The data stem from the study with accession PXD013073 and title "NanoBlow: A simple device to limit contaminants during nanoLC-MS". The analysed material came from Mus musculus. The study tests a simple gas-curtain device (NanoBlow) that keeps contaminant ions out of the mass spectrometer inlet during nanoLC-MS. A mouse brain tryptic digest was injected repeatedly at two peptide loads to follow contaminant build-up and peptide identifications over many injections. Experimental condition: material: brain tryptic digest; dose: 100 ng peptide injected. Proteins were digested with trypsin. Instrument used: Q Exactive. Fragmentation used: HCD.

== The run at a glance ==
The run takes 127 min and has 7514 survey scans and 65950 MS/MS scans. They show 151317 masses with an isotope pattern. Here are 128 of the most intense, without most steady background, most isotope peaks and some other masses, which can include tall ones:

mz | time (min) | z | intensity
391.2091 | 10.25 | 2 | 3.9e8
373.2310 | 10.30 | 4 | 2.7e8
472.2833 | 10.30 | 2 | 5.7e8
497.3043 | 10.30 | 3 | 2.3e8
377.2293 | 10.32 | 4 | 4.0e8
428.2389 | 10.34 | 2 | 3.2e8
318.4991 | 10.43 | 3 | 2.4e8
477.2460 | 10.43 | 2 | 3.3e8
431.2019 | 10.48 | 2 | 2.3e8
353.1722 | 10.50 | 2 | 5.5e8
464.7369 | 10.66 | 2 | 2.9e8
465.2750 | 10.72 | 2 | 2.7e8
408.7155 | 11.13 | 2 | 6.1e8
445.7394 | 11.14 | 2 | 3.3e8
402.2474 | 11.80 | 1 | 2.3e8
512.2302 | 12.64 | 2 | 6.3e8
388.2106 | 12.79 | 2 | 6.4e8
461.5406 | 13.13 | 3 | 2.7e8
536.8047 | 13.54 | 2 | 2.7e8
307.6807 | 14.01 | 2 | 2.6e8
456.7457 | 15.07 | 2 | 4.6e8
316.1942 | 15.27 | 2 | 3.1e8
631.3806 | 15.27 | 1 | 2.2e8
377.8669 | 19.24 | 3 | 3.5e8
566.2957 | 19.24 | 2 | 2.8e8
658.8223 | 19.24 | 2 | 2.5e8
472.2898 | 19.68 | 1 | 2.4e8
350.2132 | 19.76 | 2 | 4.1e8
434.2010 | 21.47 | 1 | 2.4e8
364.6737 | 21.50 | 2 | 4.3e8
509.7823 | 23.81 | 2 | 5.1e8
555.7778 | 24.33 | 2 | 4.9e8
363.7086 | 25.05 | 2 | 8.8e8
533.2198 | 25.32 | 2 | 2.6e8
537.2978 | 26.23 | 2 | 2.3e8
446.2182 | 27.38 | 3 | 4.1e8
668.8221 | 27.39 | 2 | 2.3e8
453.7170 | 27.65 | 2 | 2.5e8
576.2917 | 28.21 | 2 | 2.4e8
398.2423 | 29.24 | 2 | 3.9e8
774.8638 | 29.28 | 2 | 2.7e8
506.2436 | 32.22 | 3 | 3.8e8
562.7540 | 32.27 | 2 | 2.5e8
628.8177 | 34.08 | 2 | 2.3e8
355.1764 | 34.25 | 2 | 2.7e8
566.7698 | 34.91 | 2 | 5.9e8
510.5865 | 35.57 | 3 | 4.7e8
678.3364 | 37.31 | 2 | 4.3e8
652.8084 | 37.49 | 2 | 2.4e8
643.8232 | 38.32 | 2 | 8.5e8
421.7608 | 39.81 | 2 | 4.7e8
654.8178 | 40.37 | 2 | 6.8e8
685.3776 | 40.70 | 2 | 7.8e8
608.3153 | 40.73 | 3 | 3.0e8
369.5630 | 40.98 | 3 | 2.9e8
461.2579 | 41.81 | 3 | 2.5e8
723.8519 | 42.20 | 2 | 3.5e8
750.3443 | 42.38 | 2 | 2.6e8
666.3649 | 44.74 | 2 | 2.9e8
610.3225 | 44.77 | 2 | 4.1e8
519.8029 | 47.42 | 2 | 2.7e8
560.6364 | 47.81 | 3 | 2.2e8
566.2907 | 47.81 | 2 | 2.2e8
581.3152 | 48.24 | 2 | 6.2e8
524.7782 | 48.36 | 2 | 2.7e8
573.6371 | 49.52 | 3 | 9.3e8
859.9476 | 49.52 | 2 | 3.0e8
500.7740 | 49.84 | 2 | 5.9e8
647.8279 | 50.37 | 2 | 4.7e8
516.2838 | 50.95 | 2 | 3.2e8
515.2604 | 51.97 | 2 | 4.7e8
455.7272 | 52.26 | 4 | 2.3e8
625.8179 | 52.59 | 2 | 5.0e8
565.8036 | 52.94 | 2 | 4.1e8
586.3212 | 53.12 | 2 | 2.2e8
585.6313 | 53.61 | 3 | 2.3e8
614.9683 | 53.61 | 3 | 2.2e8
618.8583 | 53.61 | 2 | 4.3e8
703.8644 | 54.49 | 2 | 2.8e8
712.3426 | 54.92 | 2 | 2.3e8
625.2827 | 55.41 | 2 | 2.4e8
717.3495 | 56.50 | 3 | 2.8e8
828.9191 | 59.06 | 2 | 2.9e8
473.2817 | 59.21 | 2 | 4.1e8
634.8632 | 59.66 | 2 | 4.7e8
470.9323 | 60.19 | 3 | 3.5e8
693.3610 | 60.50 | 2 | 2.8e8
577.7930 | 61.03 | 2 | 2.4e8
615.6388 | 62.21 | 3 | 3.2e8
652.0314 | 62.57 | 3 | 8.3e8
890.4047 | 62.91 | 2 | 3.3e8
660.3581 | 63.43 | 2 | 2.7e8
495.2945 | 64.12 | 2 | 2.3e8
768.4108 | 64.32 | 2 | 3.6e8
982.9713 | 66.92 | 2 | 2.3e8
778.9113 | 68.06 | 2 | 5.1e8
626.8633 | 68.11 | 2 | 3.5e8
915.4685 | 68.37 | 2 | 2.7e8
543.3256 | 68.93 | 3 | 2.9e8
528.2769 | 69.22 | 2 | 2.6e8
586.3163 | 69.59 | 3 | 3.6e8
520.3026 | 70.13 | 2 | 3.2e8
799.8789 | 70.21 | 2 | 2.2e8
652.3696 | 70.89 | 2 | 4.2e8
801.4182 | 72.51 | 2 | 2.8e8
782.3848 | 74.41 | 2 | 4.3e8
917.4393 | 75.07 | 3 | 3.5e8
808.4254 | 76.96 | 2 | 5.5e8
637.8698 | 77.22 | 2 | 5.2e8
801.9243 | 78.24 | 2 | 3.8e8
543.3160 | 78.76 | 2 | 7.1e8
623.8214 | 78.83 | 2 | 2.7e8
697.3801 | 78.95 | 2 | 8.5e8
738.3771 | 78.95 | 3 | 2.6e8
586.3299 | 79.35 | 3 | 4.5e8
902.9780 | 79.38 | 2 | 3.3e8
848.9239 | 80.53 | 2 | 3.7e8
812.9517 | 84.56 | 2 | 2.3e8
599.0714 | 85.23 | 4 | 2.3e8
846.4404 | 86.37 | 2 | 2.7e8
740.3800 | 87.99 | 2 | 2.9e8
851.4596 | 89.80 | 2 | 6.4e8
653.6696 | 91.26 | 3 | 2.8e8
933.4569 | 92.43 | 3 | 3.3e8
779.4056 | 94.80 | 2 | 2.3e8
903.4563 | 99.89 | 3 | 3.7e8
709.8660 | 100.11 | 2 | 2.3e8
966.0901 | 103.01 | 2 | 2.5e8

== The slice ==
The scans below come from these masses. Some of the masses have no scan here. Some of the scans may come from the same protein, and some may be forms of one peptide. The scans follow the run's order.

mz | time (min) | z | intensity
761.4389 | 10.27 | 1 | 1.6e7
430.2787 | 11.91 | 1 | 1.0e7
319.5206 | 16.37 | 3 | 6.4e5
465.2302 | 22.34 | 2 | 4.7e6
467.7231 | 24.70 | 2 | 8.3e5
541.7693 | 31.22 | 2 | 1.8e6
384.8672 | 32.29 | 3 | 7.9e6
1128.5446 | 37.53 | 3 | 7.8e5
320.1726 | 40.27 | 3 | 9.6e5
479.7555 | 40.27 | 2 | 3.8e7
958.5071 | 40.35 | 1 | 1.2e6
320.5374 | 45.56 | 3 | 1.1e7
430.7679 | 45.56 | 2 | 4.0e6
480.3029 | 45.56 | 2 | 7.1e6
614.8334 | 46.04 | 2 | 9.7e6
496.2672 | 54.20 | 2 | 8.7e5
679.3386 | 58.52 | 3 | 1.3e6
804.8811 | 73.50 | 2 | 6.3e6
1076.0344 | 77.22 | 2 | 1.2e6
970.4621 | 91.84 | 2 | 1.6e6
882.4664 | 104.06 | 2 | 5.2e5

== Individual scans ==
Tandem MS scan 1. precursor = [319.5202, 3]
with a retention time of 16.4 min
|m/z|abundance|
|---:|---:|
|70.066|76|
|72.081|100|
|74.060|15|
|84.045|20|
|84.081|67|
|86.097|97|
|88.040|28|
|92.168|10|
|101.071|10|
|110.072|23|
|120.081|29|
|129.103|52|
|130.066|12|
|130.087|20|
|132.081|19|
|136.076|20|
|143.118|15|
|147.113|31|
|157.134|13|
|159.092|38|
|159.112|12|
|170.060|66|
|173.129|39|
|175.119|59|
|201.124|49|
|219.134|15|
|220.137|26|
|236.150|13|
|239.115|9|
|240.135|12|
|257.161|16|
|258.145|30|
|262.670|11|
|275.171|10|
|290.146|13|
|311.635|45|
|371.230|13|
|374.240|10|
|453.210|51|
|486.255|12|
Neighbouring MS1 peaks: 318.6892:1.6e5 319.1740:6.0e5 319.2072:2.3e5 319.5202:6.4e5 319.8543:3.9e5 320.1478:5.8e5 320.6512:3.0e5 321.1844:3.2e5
Likeliest peptide: EKLDNLPK, probability 0.55
Identified fragments: imm. L/I 86.097 | imm. P 70.066 | imm. K-NH3 84.081 | y1-H2O 129.103 | y1 147.113 | b2 258.145 | imm. D 88.040 | imm. E-H2O 84.045 | y1-NH3 130.087 | y1²⁺ 74.060 | y4²⁺ 236.150 | b3 371.230 | b4 486.255 | b2-H2O 240.135

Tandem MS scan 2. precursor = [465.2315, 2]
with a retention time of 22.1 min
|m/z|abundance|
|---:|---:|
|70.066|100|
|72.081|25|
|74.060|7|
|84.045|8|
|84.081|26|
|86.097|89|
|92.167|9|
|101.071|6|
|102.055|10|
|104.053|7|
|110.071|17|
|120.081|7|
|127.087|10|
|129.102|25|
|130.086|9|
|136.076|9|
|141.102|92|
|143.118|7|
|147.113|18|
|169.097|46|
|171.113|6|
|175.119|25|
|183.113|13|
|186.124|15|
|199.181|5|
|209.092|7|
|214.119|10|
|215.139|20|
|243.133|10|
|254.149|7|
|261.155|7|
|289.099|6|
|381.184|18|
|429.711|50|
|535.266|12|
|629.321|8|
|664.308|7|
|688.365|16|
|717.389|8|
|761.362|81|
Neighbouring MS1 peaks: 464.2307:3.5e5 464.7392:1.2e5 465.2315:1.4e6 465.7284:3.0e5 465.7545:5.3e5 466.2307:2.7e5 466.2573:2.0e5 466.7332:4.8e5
Likeliest peptide: APPESLC[Carbamidomethyl]R, probability 0.99
Identified fragments: imm. P 70.066 | a2 141.102 | imm. L/I 86.097 | y6 761.362 | y7²⁺ 429.711 | b2 169.097 | y1 175.119 | y6²⁺ 381.184 | y4 535.266 | imm. E 102.055 | imm. E-H2O 84.045 | y5 664.308

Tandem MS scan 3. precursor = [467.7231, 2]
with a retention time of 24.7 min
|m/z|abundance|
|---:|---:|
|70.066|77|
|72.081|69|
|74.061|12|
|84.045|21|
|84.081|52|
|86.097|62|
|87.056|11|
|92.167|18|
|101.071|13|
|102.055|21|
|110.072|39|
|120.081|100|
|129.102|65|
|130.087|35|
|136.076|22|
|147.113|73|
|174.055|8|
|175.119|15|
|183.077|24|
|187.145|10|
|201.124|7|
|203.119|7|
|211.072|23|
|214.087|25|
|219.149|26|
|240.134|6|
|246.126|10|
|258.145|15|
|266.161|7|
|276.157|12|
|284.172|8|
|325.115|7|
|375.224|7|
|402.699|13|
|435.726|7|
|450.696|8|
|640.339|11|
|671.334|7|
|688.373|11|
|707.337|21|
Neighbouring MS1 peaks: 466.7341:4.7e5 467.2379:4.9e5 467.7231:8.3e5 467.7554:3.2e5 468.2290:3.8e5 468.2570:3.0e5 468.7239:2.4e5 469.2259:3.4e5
Likeliest peptide: FM[Oxidation]NELHK, probability 0.90
Identified fragments: imm. F 120.081 | y1 147.113 | y1-H2O 129.102 | imm. L/I 86.097 | imm. K-NH3 84.081 | imm. H 110.072 | y1-NH3 130.087 | imm. E 102.055 | imm. E-H2O 84.045 | y5 640.339 | imm. N 87.056 | y2 284.172 | precursor-CH4SO²⁺ 435.726 | y2-H2O 266.161

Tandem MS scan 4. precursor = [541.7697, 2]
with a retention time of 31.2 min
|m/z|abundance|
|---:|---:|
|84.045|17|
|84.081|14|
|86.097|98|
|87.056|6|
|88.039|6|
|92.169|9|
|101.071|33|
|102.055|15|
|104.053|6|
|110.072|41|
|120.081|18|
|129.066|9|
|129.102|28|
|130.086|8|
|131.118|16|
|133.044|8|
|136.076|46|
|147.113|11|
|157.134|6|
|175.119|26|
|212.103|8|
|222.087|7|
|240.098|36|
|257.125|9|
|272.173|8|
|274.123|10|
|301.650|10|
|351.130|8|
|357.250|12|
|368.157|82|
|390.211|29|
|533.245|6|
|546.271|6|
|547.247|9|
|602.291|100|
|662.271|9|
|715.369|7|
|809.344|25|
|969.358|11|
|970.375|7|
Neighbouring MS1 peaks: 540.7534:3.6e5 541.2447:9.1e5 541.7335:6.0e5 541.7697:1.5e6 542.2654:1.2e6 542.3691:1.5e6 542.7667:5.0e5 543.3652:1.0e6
Likeliest peptide: [Gln->pyro-Glu]-QQQLPDGTGR, probability 0.99
Identified fragments: y6 602.291 | imm. L/I 86.097 | b3 368.157 | b2 240.098 | imm. Q 101.071 | y4 390.211 | y1 175.119 | a1 84.045 | y6²⁺ 301.650 | int. QQ 257.125 | b3-NH3 351.130 | a2 212.103 | y7 715.369 | b2-H2O 222.087 | imm. D 88.039

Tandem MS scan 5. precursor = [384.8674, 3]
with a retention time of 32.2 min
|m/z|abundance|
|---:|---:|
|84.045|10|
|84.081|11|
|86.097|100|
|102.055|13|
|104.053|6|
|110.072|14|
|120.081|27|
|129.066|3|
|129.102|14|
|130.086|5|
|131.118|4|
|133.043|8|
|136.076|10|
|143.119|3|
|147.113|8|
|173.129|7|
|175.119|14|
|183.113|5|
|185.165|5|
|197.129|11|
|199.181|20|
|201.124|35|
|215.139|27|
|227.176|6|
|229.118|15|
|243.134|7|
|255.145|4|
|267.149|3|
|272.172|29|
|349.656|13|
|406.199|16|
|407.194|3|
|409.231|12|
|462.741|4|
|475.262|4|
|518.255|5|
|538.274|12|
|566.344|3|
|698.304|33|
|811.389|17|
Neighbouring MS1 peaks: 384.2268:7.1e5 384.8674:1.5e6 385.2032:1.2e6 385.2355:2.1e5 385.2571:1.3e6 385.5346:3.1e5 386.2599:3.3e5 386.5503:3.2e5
Likeliest peptide: VEILC[Carbamidomethyl]EHPR, probability 0.99
Identified fragments: imm. L/I 86.097 | a2 201.124 | y5 698.304 | y2 272.172 | int. EI-CO 215.139 | int. IL-CO 199.181 | y6 811.389 | y6²⁺ 406.199 | b2 229.118 | y1 175.119 | imm. H 110.072 | imm. E 102.055 | y5²⁺ 349.656 | y4 538.274 | y3 409.231 | imm. E-H2O 84.045 | imm. C(cam) 133.043 | int. EI 243.134 | int. IL 227.176 | y8-H2O²⁺ 518.255 | y7²⁺ 462.741 | y2-NH3 255.145

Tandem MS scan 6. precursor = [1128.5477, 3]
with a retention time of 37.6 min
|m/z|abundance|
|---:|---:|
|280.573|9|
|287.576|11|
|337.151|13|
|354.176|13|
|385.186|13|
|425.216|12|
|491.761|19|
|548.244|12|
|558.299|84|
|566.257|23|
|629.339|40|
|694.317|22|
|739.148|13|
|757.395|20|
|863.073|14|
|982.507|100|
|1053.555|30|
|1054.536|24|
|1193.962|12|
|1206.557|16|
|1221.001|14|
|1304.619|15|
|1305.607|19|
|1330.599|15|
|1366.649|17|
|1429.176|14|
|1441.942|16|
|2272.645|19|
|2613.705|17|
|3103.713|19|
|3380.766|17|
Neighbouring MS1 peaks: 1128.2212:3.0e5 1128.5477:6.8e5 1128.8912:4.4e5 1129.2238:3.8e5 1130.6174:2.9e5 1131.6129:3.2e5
Likeliest peptide: SSQTGEWQNIAIMTEEPELSPAYLISEAMR with an M+2 precursor, probability 0.30; alternatively DPEGQPGGELMLGGTDSKYYHGELSYLNVTR, probability 0.05
Identified fragments (first sequence): y8 982.507 | y9 1053.555 | y8²⁺ 491.761

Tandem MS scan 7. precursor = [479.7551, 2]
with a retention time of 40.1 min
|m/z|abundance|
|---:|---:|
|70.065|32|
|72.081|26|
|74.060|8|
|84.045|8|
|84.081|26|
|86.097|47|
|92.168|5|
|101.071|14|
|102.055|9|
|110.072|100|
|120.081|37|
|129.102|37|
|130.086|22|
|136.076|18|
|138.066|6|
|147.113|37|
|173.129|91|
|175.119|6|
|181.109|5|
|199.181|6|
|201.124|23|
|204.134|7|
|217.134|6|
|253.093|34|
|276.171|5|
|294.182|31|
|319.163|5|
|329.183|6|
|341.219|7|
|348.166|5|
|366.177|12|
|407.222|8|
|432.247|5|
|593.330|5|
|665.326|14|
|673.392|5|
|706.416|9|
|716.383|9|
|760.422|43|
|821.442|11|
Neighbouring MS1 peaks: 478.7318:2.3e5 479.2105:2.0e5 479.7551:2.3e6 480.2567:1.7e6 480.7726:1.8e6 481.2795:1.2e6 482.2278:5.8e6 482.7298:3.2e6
Likeliest peptide: HDIIGEFK, probability 0.99
Identified fragments: imm. H 110.072 | imm. L/I 86.097 | y1-H2O 129.102 | imm. F 120.081 | y1 147.113 | b2 253.093 | y2 294.182 | imm. K-NH3 84.081 | y1-NH3 130.086 | b6 665.326 | b3 366.177 | y7 821.442 | y6 706.416 | imm. E 102.055 | imm. E-H2O 84.045 | b3-H2O 348.166 | y5 593.330 | y2-H2O 276.171

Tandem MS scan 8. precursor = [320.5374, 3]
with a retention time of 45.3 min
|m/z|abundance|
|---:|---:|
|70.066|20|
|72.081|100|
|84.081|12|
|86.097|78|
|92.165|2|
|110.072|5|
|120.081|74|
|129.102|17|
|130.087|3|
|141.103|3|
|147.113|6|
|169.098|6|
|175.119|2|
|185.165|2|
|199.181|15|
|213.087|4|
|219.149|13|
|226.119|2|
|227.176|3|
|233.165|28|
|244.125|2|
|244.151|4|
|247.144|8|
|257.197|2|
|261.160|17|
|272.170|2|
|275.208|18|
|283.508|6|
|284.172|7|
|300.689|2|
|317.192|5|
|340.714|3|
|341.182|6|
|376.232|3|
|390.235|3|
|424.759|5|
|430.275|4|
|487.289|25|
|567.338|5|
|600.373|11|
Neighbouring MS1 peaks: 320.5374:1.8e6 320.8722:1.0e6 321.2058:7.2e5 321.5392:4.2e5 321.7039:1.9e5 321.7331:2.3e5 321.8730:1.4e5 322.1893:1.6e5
Likeliest peptide: VFLLPDKK, probability 0.99
Identified fragments: imm. V 72.081 | imm. L/I 86.097 | imm. F 120.081 | int. FL-CO 233.165 | y4 487.289 | imm. P 70.066 | y2 275.208 | y1-H2O 129.102 | int. FL 261.160 | int. LL-CO 199.181 | a2 219.149 | imm. K-NH3 84.081 | y5 600.373 | b2 247.144 | y1 147.113 | int. PDK 341.182 | y4²⁺ 244.151 | int. PD 213.087 | int. LL 227.176 | y1-NH3 130.087 | y3 390.235 | y5²⁺ 300.689 | y2-H2O 257.197

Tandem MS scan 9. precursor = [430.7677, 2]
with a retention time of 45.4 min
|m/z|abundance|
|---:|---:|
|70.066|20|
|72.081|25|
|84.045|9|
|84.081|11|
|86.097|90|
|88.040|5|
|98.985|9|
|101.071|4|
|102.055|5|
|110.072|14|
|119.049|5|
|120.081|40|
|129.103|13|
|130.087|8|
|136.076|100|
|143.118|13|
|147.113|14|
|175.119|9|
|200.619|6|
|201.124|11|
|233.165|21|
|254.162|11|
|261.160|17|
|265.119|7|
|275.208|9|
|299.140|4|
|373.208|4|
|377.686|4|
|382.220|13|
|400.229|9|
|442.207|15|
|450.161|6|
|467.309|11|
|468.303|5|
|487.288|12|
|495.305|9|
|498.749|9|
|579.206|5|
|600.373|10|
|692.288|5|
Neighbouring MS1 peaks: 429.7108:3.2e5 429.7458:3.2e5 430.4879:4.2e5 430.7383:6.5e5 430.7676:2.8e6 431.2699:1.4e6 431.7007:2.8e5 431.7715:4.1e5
Relative to scan 8, the neutral mass is about 99.07 Da lighter. The two peak together, so the shorter may have broken off the longer in the ion source. Shared peaks include scan 8's y1, y2, y4 and y5.
Likeliest peptide: FLLPDKK, probability 0.90
Identified fragments: imm. L/I 86.097 | imm. F 120.081 | a2 233.165 | imm. P 70.066 | b2 261.160 | y1 147.113 | y1-H2O 129.103 | y4 487.288 | imm. K-NH3 84.081 | y5 600.373 | y2 275.208 | y1-NH3 130.087 | imm. D 88.040 | y3-NH3 373.208

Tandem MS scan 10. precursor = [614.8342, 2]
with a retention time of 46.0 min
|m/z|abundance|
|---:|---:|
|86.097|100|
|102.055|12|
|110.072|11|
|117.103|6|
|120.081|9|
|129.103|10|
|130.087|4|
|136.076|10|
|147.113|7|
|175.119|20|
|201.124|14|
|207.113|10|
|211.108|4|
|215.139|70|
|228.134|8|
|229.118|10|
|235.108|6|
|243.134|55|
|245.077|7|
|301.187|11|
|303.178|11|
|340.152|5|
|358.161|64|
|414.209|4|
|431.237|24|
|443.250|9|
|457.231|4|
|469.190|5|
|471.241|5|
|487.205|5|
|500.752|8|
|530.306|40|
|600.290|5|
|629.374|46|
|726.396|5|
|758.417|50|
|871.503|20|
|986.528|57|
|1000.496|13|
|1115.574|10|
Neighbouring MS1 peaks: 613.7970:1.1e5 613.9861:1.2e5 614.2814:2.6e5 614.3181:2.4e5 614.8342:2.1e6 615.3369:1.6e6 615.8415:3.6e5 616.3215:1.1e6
Likeliest peptide: LEDLEVVQQR, probability 0.99
Identified fragments: imm. L/I 86.097 | a2 215.139 | b3 358.161 | y8 986.528 | b2 243.134 | y6 758.417 | y5 629.374 | y4 530.306 | y3 431.237 | y7 871.503 | y1 175.119 | int. DL-CO 201.124 | imm. E 102.055 | y2 303.178 | int. DL 229.118 | y9 1115.574 | a4 443.250 | int. VQ 228.134 | int. ED 245.077 | b3-H2O 340.152 | int. EDLE 487.205 | b4 471.241 | b5 600.290 | int. DLEV 457.231 | y3-NH3 414.209

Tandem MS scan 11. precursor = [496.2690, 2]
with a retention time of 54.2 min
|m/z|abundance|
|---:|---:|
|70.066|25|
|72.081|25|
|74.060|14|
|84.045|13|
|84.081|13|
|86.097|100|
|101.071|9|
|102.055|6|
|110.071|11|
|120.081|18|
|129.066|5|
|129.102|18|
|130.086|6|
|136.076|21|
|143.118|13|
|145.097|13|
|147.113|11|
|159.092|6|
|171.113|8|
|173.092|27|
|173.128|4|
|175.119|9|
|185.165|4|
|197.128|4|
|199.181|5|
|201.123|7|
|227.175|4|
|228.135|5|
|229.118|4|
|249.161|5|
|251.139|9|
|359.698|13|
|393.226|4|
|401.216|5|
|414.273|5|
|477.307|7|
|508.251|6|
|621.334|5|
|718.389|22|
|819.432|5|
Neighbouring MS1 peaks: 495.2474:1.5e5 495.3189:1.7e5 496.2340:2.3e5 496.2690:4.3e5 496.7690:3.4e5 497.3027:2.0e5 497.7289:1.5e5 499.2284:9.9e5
Likeliest peptide: TATPLDAFR, probability 0.99
Identified fragments: imm. L/I 86.097 | b2 173.092 | imm. P 70.066 | y6 718.389 | imm. F 120.081 | a1 74.060 | y6²⁺ 359.698 | a2 145.097 | y1 175.119 | int. LD-CO 201.123 | y4 508.251 | y7-H2O²⁺ 401.216 | y7 819.432 | y5 621.334 | int. LD 229.118 | y3 393.226

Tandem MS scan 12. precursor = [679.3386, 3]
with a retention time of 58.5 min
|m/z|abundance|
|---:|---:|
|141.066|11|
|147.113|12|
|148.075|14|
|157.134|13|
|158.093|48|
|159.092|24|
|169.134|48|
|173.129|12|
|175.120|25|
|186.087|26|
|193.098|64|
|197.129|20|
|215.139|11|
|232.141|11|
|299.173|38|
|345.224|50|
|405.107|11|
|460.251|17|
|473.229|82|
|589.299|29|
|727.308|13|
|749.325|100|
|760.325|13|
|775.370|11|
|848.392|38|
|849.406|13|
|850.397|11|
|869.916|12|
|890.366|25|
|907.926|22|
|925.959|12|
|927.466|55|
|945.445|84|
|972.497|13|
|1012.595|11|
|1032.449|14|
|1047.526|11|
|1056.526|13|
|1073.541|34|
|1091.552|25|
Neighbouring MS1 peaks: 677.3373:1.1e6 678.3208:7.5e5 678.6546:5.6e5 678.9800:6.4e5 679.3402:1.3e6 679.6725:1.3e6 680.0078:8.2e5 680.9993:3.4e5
Likeliest peptide: NALVSHLD[Dehydrated]GTTPVC[Carbamidomethyl]EDIGR, probability 0.65; alternatively NALVSHLDGT[Dehydrated]TPVC[Carbamidomethyl]EDIGR, probability 0.10; alternatively NALVS[Dehydrated]HLDGTTPVC[Carbamidomethyl]EDIGR, probability 0.05
Identified fragments (first sequence): y6 749.325 | y8 945.445 | y8²⁺ 473.229 | y3 345.224 | a2 158.093 | int. PV-CO 169.134 | b3 299.173 | y7 848.392 | b11-H2O 1073.541 | y5 589.299 | b2 186.087 | y1 175.120 | b11 1091.552 | int. PV 197.129 | y4 460.251 | b10-H2O 972.497 | y17²⁺ 925.959 | int. C[Carbamidomethyl]ED 405.107 | y2 232.141

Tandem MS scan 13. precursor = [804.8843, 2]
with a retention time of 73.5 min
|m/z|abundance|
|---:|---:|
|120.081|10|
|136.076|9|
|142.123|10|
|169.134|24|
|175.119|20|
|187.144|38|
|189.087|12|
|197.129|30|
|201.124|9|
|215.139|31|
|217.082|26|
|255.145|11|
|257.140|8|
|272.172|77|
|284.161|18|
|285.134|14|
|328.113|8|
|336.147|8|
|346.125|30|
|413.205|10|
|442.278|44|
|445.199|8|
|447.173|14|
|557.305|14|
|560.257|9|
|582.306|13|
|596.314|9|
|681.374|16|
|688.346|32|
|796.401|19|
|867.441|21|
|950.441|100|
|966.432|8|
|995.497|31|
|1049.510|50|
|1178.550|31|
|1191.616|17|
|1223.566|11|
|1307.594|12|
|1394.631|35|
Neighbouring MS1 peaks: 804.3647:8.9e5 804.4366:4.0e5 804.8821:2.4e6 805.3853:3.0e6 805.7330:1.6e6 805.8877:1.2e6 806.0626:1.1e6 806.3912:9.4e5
Likeliest peptide: LTSEEVFDMDGIPR, probability 0.99
Identified fragments: y8 950.441 | y2 272.172 | y9 1049.510 | y4 442.278 | a2 187.144 | y12 1394.631 | y6 688.346 | y10 1178.550 | b2 215.139 | b2-H2O 197.129 | int. SEE 346.125 | int. SE 217.082 | y1 175.119 | b3-H2O 284.161 | int. TSEE 447.173 | y5 557.305 | int. TS 189.087 | y11 1307.594 | y2-NH3 255.145 | imm. F 120.081 | b4-H2O 413.205 | b5 560.257 | int. SEE-H2O 328.113

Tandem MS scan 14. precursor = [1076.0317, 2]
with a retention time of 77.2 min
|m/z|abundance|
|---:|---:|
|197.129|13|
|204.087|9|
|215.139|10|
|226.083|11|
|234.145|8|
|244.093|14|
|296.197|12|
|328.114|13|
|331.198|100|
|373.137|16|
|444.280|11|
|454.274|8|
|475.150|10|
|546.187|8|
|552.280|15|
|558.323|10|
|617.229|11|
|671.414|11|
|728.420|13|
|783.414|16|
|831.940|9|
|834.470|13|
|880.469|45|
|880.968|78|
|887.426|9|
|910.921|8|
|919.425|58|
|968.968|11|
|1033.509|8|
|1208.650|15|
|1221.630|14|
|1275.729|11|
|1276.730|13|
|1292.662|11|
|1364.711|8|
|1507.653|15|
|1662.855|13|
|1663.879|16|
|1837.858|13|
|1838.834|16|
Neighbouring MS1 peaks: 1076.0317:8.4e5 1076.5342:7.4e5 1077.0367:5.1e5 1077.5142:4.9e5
Likeliest peptide: LTVPDDM[Oxidation]AANC[Carbamidomethyl]IYLNIPSK, probability 0.99
Identified fragments: y3 331.198 | y16²⁺ 919.425 | y10 1221.630 | y7 834.470 | int. PDD 328.114 | y16 1837.858 | b2-H2O 197.129 | b3-H2O 296.197 | y11 1292.662 | y6 671.414 | y17²⁺ 968.968 | y4 444.280 | y5 558.323 | int. PDDM[Oxidation] 475.150 | b2 215.139 | y16-CH4SO²⁺ 887.426 | y2 234.145 | y16-NH3²⁺ 910.921 | int. PDDM[Oxidation]A 546.187

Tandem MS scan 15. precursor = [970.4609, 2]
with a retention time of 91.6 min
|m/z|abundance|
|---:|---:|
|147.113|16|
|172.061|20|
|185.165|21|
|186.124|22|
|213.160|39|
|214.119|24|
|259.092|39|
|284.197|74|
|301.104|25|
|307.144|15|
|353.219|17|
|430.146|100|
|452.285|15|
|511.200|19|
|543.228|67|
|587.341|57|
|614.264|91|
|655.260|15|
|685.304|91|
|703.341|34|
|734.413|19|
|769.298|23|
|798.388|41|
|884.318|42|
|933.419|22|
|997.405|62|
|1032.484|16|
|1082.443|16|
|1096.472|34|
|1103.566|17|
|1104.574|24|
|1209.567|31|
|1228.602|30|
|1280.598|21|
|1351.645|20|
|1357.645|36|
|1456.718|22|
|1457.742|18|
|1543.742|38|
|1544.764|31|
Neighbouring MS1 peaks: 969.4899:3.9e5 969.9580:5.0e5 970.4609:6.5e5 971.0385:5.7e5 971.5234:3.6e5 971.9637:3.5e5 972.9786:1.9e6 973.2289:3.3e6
Likeliest peptide: VDDELTALVVDNGSGM[Oxidation]C[Carbamidomethyl]K with an M+1 precursor, probability 0.85
Identified fragments: y8 884.318 | y7 769.298 | y4 511.200 | y1 147.113 | y2 307.144 | y6 655.260

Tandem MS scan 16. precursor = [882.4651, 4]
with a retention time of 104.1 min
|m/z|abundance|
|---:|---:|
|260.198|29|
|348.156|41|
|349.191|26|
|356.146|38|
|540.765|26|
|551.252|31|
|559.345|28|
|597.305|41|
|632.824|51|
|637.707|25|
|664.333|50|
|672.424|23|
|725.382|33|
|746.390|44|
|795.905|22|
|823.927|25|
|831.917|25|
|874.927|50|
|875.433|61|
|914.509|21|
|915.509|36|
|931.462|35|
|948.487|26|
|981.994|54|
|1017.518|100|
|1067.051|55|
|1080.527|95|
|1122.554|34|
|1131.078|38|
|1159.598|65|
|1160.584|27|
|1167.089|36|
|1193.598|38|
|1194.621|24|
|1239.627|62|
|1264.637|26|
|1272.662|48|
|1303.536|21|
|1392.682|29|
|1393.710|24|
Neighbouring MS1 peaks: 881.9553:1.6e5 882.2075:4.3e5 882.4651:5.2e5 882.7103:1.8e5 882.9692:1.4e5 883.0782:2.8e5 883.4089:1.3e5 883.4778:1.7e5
Likeliest peptide: no confident match

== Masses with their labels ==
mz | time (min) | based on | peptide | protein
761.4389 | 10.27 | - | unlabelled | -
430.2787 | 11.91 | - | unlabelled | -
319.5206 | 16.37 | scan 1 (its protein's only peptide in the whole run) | EKLDNLPK (uncertain) | Ankef1, if the peptide is right (rests on one peptide)
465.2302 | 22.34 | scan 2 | APPESLC[Carbamidomethyl]R | Ddah1
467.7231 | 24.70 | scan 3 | FM[Oxidation]NELHK | Syt1
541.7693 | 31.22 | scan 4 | [Gln->pyro-Glu]-QQQLPDGTGR | Sptbn2
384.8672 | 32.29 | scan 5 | VEILC[Carbamidomethyl]EHPR | Lgalsl
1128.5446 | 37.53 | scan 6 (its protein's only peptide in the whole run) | SSQTGEWQNIAIMTEEPELSPAYLISEAMR with an M+2 precursor (only a guess) | Gfod1, if the peptide is right (rests on one peptide)
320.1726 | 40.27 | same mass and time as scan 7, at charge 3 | HDIIGEFK | Syt1
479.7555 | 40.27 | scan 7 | HDIIGEFK | Syt1
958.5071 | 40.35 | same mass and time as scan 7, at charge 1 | HDIIGEFK | Syt1
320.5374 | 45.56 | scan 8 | VFLLPDKK | Syt1 (or a close relative)
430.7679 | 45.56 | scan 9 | FLLPDKK | Syt1 (or a close relative)
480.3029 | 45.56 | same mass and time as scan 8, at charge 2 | VFLLPDKK | Syt1 (or a close relative)
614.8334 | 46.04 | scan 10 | LEDLEVVQQR | Sptbn2
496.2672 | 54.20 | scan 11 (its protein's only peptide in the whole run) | TATPLDAFR | Gfod1 (rests on one peptide)
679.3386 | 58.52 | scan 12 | NALVSHLD[Dehydrated]GTTPVC[Carbamidomethyl]EDIGR (uncertain) | Uqcrc1, if the peptide is right
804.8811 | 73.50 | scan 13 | LTSEEVFDMDGIPR | Ppp3cb
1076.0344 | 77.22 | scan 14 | LTVPDDM[Oxidation]AANC[Carbamidomethyl]IYLNIPSK | Ddah1
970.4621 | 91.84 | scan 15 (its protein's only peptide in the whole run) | VDDELTALVVDNGSGM[Oxidation]C[Carbamidomethyl]K with an M+1 precursor | Actbl2 (rests on one peptide)
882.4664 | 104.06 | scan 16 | unlabelled | -

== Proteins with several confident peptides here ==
- Scans 2 and 14: 2 peptides of N(G),N(G)-dimethylarginine dimethylaminohydrolase 1 (Ddah1, Q9CWS0). These scans cover residues 20-27 and 212-230 of its 285 residues.
- Scans 3, 7, 8 and 9: 4 peptides of Synaptotagmin-1 (Syt1, P46096). These scans cover residues 46-52, 183-190 and 237-244 of its 421 residues. 2 of the peptides could also come from a close relative.
- Scans 4 and 10: 2 peptides of Spectrin beta chain (Sptbn2, Q68FG2). These scans cover residues 884-893 and 1821-1830 of its 2388 residues.